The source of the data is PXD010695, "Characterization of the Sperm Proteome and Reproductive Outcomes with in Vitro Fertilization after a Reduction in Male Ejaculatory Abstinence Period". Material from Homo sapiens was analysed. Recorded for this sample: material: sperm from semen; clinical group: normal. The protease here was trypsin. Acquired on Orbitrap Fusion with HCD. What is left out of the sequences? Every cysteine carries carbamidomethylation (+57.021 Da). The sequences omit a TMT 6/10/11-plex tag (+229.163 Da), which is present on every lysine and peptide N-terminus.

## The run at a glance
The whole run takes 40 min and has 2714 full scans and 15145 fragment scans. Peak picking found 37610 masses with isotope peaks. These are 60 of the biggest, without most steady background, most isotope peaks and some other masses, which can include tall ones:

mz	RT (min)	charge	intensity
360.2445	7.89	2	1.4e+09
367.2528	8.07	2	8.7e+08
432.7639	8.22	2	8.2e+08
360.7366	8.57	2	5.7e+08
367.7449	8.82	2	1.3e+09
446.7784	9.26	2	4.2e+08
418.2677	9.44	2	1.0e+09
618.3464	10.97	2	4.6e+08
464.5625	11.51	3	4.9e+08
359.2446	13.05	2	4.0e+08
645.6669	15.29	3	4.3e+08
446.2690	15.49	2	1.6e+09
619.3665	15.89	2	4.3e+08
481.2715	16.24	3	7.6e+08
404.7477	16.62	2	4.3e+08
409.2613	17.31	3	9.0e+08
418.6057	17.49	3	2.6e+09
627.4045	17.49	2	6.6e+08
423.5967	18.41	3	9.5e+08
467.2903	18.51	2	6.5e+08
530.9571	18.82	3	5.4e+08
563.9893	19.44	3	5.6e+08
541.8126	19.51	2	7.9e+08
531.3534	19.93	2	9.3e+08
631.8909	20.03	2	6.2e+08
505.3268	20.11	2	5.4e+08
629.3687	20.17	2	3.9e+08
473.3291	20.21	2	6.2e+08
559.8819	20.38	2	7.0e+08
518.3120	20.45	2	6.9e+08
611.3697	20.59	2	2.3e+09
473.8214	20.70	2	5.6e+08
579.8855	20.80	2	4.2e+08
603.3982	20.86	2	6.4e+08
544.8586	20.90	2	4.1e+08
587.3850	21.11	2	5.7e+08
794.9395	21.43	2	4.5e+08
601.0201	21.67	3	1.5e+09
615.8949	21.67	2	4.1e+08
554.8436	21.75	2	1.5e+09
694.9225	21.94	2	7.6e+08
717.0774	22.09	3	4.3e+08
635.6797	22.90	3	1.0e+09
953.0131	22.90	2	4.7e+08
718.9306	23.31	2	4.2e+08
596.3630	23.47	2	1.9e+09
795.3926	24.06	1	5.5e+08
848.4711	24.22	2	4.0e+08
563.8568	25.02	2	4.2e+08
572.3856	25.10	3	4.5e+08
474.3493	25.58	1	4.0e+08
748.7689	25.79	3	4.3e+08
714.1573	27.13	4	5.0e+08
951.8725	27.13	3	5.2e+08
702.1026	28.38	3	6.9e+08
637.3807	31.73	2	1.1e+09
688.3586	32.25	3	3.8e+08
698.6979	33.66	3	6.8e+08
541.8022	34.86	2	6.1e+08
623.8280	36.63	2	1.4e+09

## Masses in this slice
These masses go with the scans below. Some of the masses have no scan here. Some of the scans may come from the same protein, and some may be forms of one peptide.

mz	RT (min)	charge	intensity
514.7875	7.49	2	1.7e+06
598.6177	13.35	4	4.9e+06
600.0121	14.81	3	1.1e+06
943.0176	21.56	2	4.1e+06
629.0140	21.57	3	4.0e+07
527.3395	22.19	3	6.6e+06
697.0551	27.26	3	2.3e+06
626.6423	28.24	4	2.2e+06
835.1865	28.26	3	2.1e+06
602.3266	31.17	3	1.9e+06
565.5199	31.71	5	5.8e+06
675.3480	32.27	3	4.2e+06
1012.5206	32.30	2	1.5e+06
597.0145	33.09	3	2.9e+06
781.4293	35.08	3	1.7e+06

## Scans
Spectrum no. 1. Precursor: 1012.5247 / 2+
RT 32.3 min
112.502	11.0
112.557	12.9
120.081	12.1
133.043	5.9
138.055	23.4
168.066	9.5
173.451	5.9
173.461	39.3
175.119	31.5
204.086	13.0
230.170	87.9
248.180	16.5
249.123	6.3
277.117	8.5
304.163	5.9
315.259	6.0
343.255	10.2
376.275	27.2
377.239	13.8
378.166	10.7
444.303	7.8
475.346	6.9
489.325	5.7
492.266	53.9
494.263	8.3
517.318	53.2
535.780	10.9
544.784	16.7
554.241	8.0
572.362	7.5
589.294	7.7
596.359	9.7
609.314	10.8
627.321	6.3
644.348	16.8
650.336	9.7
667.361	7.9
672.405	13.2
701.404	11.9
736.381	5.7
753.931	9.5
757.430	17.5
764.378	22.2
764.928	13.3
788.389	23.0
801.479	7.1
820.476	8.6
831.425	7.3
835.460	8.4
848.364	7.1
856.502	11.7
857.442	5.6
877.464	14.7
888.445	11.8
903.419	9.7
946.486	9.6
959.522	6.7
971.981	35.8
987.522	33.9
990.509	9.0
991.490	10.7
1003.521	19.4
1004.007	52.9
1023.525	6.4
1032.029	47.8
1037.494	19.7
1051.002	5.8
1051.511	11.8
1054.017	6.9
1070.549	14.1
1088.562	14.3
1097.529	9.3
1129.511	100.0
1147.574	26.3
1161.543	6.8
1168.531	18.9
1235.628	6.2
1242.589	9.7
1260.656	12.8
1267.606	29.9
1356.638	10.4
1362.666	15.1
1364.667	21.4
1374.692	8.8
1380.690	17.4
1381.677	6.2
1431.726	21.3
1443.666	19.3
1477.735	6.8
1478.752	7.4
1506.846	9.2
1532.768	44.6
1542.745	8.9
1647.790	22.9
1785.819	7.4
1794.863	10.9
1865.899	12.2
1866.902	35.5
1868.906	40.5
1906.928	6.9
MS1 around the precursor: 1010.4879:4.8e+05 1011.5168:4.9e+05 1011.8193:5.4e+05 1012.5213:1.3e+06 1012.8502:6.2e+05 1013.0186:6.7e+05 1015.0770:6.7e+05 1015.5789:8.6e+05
Assigned peaks: y_1 +R 175.12, y_7 644.35, y_8 +I 757.43, y_9 +V 856.50, y_11 +CM 1147.57, y_12 +L 1260.66, y_13 +N 1374.69, y_14 +G 1431.73, y_15 +T 1532.77, y_16 +D 1647.79, b_1 +F 377.24, b_2 +D 492.27, b_4 +TG 650.34, b_5 +N 764.38, b_6 +L 877.46, b_7 +C 1037.49, b_8 +M 1168.53, b_9 +V 1267.61, b_10 +I 1380.69, y_7-NH3 627.32, b_10-H2O 1362.67, a_5 736.38, p-H2O^2 1003.52, p-NH3^2 1004.01, Imm-F 120.08, Imm-C(cam) 133.04, intact tag 230.17
Possible identities:
1. FDTGNLCMVIGGANLGR, 90%

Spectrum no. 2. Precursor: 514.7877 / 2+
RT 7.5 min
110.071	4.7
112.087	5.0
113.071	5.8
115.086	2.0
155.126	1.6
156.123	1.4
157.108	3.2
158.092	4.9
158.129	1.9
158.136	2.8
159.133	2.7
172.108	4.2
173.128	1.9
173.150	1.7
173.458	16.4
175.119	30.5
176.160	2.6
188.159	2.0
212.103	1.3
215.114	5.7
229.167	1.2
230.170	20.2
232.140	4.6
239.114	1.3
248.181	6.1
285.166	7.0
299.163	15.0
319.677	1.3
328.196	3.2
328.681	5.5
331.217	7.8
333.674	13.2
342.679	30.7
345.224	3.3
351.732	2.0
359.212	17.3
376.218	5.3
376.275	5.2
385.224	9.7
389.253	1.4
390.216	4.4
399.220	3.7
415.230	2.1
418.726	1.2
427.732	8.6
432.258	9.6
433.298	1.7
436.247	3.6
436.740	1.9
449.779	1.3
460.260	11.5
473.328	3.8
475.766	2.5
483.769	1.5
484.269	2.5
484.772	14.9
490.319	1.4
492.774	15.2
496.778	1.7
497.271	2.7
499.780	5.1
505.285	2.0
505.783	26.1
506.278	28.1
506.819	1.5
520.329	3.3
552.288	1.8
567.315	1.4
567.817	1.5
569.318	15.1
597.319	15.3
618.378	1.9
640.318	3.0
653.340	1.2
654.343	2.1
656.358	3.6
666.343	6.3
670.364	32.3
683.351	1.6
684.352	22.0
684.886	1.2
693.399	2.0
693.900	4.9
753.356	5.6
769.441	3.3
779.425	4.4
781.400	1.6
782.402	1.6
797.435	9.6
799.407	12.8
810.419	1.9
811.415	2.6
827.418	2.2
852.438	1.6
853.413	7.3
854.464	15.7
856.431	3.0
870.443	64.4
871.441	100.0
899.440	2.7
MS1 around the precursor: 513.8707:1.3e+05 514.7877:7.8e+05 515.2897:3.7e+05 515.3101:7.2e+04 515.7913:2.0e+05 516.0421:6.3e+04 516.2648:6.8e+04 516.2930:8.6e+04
Assigned peaks: y_1 +R 175.12, y_2 +G 232.14, y_3 +I 345.22, y_4 +S 432.26, y_5 +H 569.32, y_6 +T 670.36, b_1 +E 359.21, b_2 +T 460.26, b_3 +H 597.32, b_4 +S 684.35, b_4^2 342.68, b_5 +I 797.44, b_5^2 399.22, b_6 +G 854.46, b_6^2 427.73, y_1-H2O 157.11, y_1-NH3 158.09, y_2-NH3 215.11, y_3-NH3 328.20, y_4-NH3 415.23, y_5-NH3 552.29, y_6-NH3 653.34, b_4-H2O 666.34, b_4-H2O^2 333.67, b_5-H2O 779.43, b_5-H2O^2 390.22, b_6-H2O^2 418.73, a_1 331.22, a_4 656.36, a_5 769.44, p-H2O^2 505.78, p-NH3^2 506.28, internal-TH 239.11, Imm-H 110.07, Imm-R-NH3 112.09, intact tag 230.17
Possible identities:
1. ETHSIGR, 99%

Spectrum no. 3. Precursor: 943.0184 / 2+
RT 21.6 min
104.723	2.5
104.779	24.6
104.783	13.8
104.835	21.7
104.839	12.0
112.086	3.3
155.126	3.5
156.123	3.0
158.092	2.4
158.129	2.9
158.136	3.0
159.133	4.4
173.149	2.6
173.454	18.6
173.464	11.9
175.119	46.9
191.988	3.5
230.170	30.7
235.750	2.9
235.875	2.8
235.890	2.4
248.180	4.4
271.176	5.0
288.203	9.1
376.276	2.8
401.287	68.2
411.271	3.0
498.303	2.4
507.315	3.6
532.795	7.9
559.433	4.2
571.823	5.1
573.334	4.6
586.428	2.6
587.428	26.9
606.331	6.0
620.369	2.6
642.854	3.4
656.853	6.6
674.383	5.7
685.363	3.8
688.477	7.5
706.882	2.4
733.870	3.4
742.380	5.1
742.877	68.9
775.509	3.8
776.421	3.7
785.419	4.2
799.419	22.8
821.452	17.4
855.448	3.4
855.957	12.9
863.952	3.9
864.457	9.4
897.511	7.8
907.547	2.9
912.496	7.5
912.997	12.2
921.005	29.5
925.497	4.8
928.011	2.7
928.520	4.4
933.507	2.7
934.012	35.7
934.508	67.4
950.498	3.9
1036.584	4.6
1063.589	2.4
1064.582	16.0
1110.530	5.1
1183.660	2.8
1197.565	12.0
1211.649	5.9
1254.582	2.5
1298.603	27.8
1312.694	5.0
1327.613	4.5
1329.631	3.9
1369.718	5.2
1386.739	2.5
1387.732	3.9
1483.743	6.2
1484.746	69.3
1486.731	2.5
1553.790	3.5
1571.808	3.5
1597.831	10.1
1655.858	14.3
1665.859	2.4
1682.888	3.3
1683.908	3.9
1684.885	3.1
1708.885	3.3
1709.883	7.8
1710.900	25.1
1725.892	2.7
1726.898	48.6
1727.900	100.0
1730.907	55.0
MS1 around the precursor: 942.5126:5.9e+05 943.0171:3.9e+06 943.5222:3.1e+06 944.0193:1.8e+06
Assigned peaks: y_1 +R 175.12, y_2 +L 288.20, y_3 +I 401.29, y_5 +GD 573.33, y_6 +T 674.38, y_7 +F 821.45, y_8 +E 950.50, y_9 +C 1110.53, y_10 +S 1197.57, y_11 +T 1298.60, b_1 +K 587.43, b_2 +T 688.48, b_3 +S 775.51, b_5 +CE 1064.58, b_6 +F 1211.65, b_6^2 606.33, b_7 +T 1312.69, b_7^2 656.85, b_8 +G 1369.72, b_8^2 685.36, b_9 +D 1484.75, b_9^2 742.88, b_10 +I 1597.83, b_10^2 799.42, b_11 +L 1710.90, b_11^2 855.96, y_1-NH3 158.09, y_2-NH3 271.18, y_4-H2O 498.30, b_9-H2O^2 733.87, a_1 559.43, a_5 1036.58, a_6 1183.66, p-H2O^2 934.01, p-NH3^2 934.51, Imm-R-NH3 112.09, intact tag 230.17
Possible identities:
1. KTSCEFTGDILR, 99%

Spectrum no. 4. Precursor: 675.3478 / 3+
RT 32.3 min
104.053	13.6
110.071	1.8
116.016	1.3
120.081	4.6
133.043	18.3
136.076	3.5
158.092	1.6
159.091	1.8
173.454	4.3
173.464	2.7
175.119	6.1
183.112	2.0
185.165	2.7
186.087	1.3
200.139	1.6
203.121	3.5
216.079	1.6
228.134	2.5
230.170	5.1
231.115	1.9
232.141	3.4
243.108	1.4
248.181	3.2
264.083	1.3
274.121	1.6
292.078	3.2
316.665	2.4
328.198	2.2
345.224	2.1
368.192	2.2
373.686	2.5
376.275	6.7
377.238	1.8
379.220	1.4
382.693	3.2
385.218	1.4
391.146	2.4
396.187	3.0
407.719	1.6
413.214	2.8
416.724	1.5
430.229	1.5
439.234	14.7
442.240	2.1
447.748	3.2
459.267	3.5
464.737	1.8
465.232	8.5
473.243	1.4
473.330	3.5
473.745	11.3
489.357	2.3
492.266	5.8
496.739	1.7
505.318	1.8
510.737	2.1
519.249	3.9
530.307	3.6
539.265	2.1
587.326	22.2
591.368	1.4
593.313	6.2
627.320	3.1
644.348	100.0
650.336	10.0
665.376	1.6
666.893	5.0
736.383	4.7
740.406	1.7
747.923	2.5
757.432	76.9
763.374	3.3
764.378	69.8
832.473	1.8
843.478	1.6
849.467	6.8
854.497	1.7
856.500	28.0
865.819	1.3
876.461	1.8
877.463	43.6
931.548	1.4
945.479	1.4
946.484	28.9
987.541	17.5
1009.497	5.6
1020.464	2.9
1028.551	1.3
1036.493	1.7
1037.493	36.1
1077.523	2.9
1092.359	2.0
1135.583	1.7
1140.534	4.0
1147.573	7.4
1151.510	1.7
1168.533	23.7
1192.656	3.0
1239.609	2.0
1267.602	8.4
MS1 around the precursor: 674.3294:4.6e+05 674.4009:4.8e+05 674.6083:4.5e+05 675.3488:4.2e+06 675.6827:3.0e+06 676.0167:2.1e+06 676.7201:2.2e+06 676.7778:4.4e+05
The same neutral mass as scan 1, in a different charge state and at about the same time. Shared peaks include that scan's b_7, b_8, b_9, y_1, y_7, y_8, y_9 and y_11.
Assigned peaks: y_1 +R 175.12, y_2 +G 232.14, y_3 +L 345.22, y_4 +N 459.27, y_5 +A 530.31, y_6 +G 587.33, y_7 +G 644.35, y_8 +I 757.43, y_8^2 379.22, y_9 +V 856.50, y_10 +M 987.54, y_11 +C 1147.57, b_1 +F 377.24, b_2 +D 492.27, b_3 +T 593.31, b_4 +G 650.34, b_5 +N 764.38, b_6 +L 877.46, b_7 +C 1037.49, b_8 +M 1168.53, b_9 +V 1267.60, y_1-NH3 158.09, y_3-NH3 328.20, y_4-NH3 442.24, y_7-NH3 627.32, y_8-NH3 740.41, b_7-NH3 1020.46, b_8-NH3 1151.51, a_5 736.38, a_6 849.47, a_7 1009.50, a_8 1140.53, a_9 1239.61, internal-AN 186.09, internal-NL-CO 200.14, internal-MV-CO 203.12, internal-NL 228.13, internal-MV 231.12, internal-GAN 243.11, internal-CM-CO 264.08, internal-LC 274.12, internal-CM 292.08, internal-CMV 391.15, Imm-M 104.05, Imm-F 120.08, Imm-C(cam) 133.04, intact tag 230.17
Possible identities:
1. FDTGNLCMVIGGANLGR, 99%

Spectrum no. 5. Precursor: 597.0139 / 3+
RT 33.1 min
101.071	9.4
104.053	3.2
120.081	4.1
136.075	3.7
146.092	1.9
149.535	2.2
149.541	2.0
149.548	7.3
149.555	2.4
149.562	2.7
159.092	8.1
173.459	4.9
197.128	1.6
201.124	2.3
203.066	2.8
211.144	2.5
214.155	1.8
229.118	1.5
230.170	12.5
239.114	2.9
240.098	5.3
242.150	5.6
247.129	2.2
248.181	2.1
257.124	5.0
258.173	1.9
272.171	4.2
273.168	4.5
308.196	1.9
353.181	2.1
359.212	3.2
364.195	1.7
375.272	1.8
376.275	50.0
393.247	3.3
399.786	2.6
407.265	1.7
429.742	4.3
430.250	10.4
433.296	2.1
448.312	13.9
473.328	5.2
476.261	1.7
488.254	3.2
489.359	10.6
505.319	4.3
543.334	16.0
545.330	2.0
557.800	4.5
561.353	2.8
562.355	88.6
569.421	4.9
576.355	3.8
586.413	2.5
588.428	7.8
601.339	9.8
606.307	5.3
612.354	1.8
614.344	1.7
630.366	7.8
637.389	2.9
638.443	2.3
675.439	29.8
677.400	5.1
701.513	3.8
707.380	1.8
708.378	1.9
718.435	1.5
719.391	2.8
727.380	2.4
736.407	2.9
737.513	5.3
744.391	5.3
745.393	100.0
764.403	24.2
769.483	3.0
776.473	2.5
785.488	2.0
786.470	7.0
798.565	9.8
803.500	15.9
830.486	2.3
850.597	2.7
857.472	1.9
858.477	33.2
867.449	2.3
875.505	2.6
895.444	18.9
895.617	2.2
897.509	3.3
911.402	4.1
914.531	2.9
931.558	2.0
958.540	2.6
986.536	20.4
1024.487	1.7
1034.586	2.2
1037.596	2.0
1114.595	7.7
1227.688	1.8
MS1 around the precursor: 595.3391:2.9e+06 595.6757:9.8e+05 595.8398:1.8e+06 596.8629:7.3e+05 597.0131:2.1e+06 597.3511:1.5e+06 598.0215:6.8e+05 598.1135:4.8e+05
Assigned peaks: y_1 +K 376.28, y_2 +W 562.36, y_3 +L 675.44, y_4 +Q 803.50, y_5 +Q 931.56, b_1 +E 359.21, b_2 +A 430.25, b_3 +I 543.33, b_4 +S 630.37, b_5 +D 745.39, b_6 +L 858.48, b_7 +Q 986.54, b_8 +Q 1114.60, b_9 +L 1227.69, y_2-NH3 545.33, y_2-NH3^2 273.17, y_4-H2O 785.49, y_4-NH3 786.47, y_5-NH3 914.53, b_4-H2O 612.35, b_5-H2O 727.38, a_6 830.49, a_7 958.54, internal-IS 201.12, internal-SD 203.07, internal-LQ-CO 214.16, internal-DL 229.12, internal-LQ 242.15, internal-QQ 257.12, Imm-Q 101.07, Imm-W 159.09, intact tag 230.17
Possible identities:
1. EAISDLQQLWK, 99%
Likely interfering peptide: EELYMPPLVIK, 3+, precursor 597.36. Ions: b_2 488.25, y_2 489.36, y_3 588.43, b_3 601.34, y_4 701.51, b_4 764.40, y_5 798.57, b_5 895.44, y_6 895.62

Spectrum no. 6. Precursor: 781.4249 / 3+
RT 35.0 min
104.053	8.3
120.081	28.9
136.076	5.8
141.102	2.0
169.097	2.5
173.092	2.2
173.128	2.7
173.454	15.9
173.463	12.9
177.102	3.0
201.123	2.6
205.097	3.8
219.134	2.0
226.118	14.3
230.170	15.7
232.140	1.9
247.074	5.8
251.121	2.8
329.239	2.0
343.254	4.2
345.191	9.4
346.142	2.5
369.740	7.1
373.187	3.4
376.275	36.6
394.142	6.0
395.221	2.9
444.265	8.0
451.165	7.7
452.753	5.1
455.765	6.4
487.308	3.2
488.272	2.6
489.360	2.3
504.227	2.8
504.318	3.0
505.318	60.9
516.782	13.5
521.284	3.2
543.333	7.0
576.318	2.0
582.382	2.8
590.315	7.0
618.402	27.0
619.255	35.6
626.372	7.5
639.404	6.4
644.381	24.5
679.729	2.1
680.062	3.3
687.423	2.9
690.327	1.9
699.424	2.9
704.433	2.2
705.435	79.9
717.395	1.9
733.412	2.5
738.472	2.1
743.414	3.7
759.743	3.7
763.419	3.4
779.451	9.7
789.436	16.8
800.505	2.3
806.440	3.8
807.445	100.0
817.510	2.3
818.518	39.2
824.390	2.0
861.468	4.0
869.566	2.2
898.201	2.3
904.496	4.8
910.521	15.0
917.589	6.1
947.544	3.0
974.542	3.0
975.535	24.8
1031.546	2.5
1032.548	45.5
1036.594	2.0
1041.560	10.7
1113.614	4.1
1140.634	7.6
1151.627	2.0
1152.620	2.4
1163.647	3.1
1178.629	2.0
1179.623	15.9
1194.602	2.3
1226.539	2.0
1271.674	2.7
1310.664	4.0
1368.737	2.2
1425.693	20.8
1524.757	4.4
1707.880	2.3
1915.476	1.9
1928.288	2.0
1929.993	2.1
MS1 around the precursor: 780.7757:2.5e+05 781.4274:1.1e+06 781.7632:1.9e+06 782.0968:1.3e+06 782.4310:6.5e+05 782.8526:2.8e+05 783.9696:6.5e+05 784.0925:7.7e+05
Assigned peaks: y_1 +K 376.28, y_2 +E 505.32, y_3 +I 618.40, y_4 +S 705.44, y_5 +I 818.52, y_6 +V 917.59, y_8 +MD 1163.65, b_1 +V 329.24, b_2 +D 444.27, b_3 +V 543.33, b_4 +T 644.38, b_5 +Y 807.45, b_6 +P 904.50, b_7 +A 975.54, b_8 +G 1032.55, b_9 +F 1179.62, b_10 +M 1310.66, b_11 +D 1425.69, b_12 +V 1524.76, y_2-H2O 487.31, y_4-H2O 687.42, y_5-H2O 800.51, b_4-H2O 626.37, b_5-H2O 789.44, a_5 779.45, a_7 947.54, a_9 1151.63, internal-PA-CO 141.10, internal-PA 169.10, internal-VT-CO 173.13, internal-GF-CO 177.10, internal-VT 201.12, internal-GF 205.10, internal-PAG 226.12, internal-MD 247.07, internal-MDV 346.14, internal-PAGF 373.19, internal-FMD 394.14, internal-GFMD 451.17, internal-PAGFM 504.23, internal-PAGFMD 619.26, Imm-M 104.05, Imm-F 120.08, Imm-Y 136.08, intact tag 230.17, a_9 13C 1152.62
Possible identities:
1. VDVTYPAGFMDVISIEK, 90%

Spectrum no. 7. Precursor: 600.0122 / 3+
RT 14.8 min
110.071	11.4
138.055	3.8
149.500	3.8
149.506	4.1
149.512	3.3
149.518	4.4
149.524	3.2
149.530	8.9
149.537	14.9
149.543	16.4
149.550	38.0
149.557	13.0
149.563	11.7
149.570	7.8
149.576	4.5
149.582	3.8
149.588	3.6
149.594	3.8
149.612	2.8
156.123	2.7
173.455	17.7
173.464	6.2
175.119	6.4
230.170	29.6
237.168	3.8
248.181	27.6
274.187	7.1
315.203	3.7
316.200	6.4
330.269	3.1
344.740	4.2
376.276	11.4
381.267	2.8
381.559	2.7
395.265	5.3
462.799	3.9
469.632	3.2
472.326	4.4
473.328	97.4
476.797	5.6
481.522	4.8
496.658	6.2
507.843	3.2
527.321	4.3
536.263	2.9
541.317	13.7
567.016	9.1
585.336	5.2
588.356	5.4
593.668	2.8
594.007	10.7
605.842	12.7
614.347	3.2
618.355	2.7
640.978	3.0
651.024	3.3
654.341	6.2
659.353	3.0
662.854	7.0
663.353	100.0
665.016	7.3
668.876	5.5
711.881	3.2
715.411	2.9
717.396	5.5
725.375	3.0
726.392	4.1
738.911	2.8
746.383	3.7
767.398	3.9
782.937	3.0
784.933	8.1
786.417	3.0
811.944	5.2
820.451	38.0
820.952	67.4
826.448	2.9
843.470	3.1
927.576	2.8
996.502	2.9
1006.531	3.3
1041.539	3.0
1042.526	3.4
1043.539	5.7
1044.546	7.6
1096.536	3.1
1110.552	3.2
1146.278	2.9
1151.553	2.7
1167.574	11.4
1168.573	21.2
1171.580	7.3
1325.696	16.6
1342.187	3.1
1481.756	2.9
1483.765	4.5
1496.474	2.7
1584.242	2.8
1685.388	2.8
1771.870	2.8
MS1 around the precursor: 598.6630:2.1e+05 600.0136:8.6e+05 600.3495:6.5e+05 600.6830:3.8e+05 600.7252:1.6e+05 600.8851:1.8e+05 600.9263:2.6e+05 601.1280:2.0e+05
Assigned peaks: y_1 +K 376.28, y_2 +P 473.33, y_2^2 237.17, y_3 +D 588.36, y_4 +E 717.40, y_7 +TYE 1110.55, b_2^2 +TK 344.74, b_3^2 +T 395.27, b_4^2 +Y 476.80, b_5^2 +E 541.32, b_6^2 +E 605.84, b_7 +D 1325.70, b_7^2 663.35, b_8^2 +P 711.88, p-H2O^3 594.01, intact tag 230.17
Possible identities:
1. TKTYEEDPK, 99%

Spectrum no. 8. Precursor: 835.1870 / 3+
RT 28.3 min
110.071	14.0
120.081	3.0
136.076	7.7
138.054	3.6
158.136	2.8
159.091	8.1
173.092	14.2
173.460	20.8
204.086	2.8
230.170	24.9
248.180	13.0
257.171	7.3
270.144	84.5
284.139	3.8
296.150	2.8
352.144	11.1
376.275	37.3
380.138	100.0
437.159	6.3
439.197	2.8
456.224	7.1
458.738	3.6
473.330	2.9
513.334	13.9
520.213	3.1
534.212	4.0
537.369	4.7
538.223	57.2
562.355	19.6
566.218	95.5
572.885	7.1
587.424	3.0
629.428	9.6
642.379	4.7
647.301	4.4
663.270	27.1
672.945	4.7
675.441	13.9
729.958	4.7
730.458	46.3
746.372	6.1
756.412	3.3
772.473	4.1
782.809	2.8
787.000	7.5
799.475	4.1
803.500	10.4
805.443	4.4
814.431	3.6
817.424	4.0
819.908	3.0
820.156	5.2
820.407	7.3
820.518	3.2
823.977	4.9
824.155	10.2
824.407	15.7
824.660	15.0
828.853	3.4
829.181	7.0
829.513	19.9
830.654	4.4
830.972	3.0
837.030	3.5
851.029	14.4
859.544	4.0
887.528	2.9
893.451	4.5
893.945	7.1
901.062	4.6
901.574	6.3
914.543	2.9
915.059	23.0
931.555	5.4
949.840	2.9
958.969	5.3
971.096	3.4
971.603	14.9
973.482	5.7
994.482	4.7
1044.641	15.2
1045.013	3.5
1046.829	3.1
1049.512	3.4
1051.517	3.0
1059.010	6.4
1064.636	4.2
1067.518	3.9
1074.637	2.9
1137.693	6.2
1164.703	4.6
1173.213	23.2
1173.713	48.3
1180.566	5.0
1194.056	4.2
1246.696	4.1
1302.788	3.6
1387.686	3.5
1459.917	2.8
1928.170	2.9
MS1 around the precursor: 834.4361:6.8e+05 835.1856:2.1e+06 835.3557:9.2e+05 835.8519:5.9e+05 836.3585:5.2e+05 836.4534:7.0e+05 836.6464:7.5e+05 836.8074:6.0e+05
Compared with scan 5, this peptide measures about 714.52 Da heavier. Shared peaks include scan 5's y_1, y_2, y_3, y_4 and y_5. Shifted by that mass: that scan's b_5 to 1459.92 (b_7 here).
Assigned peaks: y_1 +K 376.28, y_2 +W 562.36, y_3 +L 675.44, y_4 +Q 803.50, y_5 +Q 931.56, y_6 +L 1044.64, y_8 +SD 1246.70, b_1 +K 587.42, b_3^2 +KE 537.37, b_4^2 +A 572.89, b_5^2 +I 629.43, b_6^2 +S 672.95, b_7 +D 1459.92, b_7^2 730.46, b_8^2 +L 787.00, b_9^2 +Q 851.03, b_10^2 +Q 915.06, b_11^2 +L 971.60, b_12^2 +W 1064.64, p-H2O^3 829.18, p-NH3^3 829.51, Imm-W 159.09, intact tag 230.17
Possible identities:
1. KKEAISDLQQLWK, 99%

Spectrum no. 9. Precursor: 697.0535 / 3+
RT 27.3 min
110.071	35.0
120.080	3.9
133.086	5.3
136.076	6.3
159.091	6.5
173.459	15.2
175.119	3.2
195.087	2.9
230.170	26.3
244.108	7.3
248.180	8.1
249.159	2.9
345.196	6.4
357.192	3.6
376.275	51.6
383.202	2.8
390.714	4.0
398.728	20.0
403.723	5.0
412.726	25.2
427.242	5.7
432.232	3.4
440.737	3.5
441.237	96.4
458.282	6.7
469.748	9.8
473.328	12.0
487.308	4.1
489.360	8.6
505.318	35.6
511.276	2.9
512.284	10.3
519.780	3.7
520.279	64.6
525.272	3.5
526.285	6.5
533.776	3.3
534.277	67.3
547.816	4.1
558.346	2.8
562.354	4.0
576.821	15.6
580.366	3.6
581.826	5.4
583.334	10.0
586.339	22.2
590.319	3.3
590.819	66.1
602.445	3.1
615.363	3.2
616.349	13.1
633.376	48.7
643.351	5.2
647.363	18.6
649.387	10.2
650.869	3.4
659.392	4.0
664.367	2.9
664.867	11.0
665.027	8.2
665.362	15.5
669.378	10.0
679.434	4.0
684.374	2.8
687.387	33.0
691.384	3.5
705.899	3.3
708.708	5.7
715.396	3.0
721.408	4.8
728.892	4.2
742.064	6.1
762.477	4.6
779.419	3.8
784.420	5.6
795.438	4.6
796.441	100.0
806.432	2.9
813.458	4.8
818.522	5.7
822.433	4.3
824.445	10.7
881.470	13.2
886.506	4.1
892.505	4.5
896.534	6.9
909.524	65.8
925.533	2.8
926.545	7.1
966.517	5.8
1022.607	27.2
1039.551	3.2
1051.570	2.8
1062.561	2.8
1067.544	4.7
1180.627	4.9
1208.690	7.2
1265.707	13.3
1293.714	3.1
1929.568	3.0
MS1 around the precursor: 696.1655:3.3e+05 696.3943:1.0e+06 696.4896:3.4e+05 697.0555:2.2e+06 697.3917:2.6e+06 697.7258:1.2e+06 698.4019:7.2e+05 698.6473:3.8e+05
Assigned peaks: y_1 +K 376.28, y_2 +E 505.32, y_3 +Q 633.38, y_4 +Y 796.44, y_5 +L 909.52, y_6 +L 1022.61, y_7 +W 1208.69, y_8 +G 1265.71, b_1 +D 345.20, b_2 +L 458.28, b_3 +Q 586.34, b_4 +T 687.39, b_5 +H 824.45, b_5^2 412.73, b_6 +G 881.47, b_6^2 441.24, b_7 +W 1067.54, b_7^2 534.28, b_8 +L 1180.63, b_8^2 590.82, b_9 +L 1293.71, b_9^2 647.36, b_10^2 +Y 728.89, y_2-H2O 487.31, y_3-H2O 615.36, y_3-NH3 616.35, y_4-NH3 779.42, y_5-NH3 892.51, b_4-H2O 669.38, b_5-H2O 806.43, b_5-H2O^2 403.72, b_6-H2O^2 432.23, b_7-H2O^2 525.27, a_3 558.35, a_4 659.39, a_7 1039.55, p-NH3^3 691.38, internal-HG 195.09, internal-GW 244.11, internal-GWL 357.19, Imm-H 110.07, Imm-Y 136.08, Imm-W 159.09, intact tag 230.17
Possible identities:
1. DLQTHGWLLYQEK, 99%

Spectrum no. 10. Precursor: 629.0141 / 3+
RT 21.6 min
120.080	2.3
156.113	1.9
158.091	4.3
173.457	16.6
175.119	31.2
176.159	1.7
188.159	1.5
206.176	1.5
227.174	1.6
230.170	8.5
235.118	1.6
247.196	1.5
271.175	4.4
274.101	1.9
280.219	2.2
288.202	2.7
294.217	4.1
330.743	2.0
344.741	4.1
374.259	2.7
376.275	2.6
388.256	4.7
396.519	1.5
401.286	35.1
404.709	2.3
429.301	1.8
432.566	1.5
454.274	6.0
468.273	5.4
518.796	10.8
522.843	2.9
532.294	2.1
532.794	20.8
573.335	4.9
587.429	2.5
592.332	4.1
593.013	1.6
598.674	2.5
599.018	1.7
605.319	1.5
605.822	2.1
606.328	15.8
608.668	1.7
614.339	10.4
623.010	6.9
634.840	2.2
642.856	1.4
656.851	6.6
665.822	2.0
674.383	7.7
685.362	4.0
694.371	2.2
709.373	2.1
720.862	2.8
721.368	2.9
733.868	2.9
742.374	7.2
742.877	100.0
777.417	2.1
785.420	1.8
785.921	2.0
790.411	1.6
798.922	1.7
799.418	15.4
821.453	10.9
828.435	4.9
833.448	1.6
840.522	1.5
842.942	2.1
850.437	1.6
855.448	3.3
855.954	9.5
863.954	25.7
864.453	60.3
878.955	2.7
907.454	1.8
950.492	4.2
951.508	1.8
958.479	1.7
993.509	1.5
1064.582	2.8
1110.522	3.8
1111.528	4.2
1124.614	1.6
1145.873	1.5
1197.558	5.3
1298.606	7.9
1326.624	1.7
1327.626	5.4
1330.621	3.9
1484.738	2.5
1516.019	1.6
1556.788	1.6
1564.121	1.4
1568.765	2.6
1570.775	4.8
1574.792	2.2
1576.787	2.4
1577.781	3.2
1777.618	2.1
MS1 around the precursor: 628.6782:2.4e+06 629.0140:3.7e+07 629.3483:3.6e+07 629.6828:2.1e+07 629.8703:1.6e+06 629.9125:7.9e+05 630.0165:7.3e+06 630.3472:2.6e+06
Same neutral mass as scan 3, at another charge and at about the same time. Shared peaks include scan 3's y_3, y_5, y_6, y_7, y_8, y_9, y_10 and y_11.
Assigned peaks: y_1 +R 175.12, y_2 +L 288.20, y_3 +I 401.29, y_5 +GD 573.34, y_6 +T 674.38, y_7 +F 821.45, y_8 +E 950.49, y_9 +C 1110.52, y_10 +S 1197.56, y_11 +T 1298.61, b_1 +K 587.43, b_1^2 294.22, b_2^2 +T 344.74, b_3^2 +S 388.26, b_4^2 +C 468.27, b_5 +E 1064.58, b_5^2 532.79, b_6^2 +F 606.33, b_7^2 +T 656.85, b_8^2 +G 685.36, b_9 +D 1484.74, b_9^2 742.88, b_10^2 +I 799.42, b_11^2 +L 855.95, y_1-NH3 158.09, y_2-NH3 271.18, b_9-H2O^2 733.87, b_10-H2O^2 790.41, p-H2O^3 623.01, internal-IL 227.17, internal-TGD 274.10, Imm-F 120.08, intact tag 230.17, y_9 13C 1111.53
Possible identities:
1. KTSCEFTGDILR, 99%

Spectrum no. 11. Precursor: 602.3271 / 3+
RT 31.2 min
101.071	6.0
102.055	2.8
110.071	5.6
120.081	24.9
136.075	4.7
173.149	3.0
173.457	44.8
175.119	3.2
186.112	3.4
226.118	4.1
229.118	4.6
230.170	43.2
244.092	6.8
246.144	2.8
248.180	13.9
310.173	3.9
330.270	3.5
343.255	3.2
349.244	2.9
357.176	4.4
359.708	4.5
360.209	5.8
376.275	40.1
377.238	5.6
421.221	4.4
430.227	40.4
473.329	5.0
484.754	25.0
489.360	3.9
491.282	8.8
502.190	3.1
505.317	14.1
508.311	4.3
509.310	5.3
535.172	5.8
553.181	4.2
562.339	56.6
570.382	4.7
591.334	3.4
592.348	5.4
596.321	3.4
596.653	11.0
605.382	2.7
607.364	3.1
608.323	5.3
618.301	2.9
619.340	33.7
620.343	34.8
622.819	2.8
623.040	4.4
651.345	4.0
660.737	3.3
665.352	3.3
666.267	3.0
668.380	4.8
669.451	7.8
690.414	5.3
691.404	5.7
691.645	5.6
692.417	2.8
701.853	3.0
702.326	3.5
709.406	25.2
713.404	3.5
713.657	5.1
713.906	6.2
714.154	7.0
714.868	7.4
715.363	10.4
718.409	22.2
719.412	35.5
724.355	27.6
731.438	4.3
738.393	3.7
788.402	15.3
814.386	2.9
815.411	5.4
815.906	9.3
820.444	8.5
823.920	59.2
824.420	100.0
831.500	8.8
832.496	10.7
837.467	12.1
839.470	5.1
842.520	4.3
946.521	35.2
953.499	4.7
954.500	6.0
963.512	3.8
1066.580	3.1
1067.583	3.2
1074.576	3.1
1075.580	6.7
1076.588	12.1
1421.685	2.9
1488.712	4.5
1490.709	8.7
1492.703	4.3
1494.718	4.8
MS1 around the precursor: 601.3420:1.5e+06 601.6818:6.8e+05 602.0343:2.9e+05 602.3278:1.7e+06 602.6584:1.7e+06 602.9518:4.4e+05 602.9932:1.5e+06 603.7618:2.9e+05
Assigned peaks: y_1 +K 376.28, y_2 +E 505.32, y_3 +G 562.34, y_4 +F 709.41, y_5 +Q 837.47, y_10^2 714.87, b_1 +F 377.24, b_2 +N 491.28, b_3 +Q 619.34, b_4 +V 718.41, b_5 +L 831.50, y_4-H2O 691.40, y_5-NH3 820.44, a_1 349.24, a_4 690.41, p-H2O^3 596.32, p-NH3^3 596.65, Imm-Q 101.07, Imm-E 102.06, Imm-F 120.08, intact tag 230.17, y_10^2 13C 715.36
Possible identities:
1. FNQVLDQFGEK plus a sodium ion in place of a proton (+21.982 Da), site not determined, 90%

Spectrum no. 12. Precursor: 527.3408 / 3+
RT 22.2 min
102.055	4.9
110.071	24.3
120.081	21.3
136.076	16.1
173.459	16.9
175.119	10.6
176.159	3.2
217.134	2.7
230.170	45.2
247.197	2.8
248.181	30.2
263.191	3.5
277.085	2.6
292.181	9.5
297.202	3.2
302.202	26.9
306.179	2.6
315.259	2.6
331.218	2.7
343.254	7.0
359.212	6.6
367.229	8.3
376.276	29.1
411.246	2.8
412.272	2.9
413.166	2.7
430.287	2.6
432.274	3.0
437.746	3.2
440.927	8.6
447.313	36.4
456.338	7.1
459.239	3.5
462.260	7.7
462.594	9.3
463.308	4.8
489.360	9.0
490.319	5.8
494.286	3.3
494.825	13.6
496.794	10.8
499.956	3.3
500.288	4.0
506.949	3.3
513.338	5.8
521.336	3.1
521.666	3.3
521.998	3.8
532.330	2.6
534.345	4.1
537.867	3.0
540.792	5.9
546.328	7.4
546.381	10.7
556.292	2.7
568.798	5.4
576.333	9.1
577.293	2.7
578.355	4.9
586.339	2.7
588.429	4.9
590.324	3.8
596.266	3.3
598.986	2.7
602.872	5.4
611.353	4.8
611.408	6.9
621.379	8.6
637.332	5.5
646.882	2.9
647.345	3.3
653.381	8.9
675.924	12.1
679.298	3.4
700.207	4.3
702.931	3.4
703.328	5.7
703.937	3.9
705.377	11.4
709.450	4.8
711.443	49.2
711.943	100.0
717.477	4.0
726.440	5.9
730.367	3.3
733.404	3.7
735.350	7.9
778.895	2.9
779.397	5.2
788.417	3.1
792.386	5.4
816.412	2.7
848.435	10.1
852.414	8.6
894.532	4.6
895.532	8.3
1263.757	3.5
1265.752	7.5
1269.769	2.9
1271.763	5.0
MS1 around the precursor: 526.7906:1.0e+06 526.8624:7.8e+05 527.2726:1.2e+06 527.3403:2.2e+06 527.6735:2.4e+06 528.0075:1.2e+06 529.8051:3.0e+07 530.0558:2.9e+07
Assigned peaks: y_1 +K 376.28, y_2 +L 489.36, y_3 +V 588.43, y_4 +E 717.48, y_5^2 +K 537.87, y_6^2 +F 611.41, b_1 +E 359.21, b_3^2 +FK 432.27, b_4^2 +E 496.79, b_5^2 +V 546.33, b_6^2 +L 602.87, a_1 331.22, p-H2O^3 521.34, p-NH3^3 521.67, Imm-E 102.06, Imm-F 120.08, intact tag 230.17, p-NH3^3 13C 522.00
Possible identities:
1. EFKEVLK, 90%

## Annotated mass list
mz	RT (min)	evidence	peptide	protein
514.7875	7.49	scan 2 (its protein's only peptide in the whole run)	ETHSIGR	C11orf54 (rests on one peptide)
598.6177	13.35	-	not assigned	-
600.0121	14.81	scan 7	TKTYEEDPK	DHX29
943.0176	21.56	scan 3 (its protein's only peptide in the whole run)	KTSCEFTGDILR	ATP6V1B2 (rests on one peptide)
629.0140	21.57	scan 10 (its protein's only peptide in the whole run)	KTSCEFTGDILR	ATP6V1B2 (rests on one peptide)
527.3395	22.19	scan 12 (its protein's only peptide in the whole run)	EFKEVLK	UBE2K (rests on one peptide)
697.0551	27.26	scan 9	DLQTHGWLLYQEK	DHX29
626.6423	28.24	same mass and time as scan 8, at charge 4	KKEAISDLQQLWK	SRP72
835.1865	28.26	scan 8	KKEAISDLQQLWK	SRP72
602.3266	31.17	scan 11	FNQVLDQFGEK with a sodium ion in place of a proton (+21.982 Da) (unlocalised)	PSMD3
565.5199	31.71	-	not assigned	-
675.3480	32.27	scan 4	FDTGNLCMVIGGANLGR	RPS4Y1
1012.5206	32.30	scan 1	FDTGNLCMVIGGANLGR	RPS4Y1
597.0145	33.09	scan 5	EAISDLQQLWK	SRP72
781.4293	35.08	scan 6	VDVTYPAGFMDVISIEK	RPS4Y1

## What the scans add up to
- Scans 1, 4 and 6: 2 peptides of Small ribosomal subunit protein eS4, Y isoform 1 (RPS4Y1, P22090). These scans cover residues 78-94 and 175-191 of its 263 residues.
- Scans 5 and 8: 2 peptides of Signal recognition particle subunit SRP72 (SRP72, O76094). These scans cover residues 463-475 of its 671 residues.
- Scans 7 and 9: 2 peptides of ATP-dependent RNA helicase DHX29 (DHX29, Q7Z478). These scans cover residues 207-215 and 1264-1276 of its 1369 residues.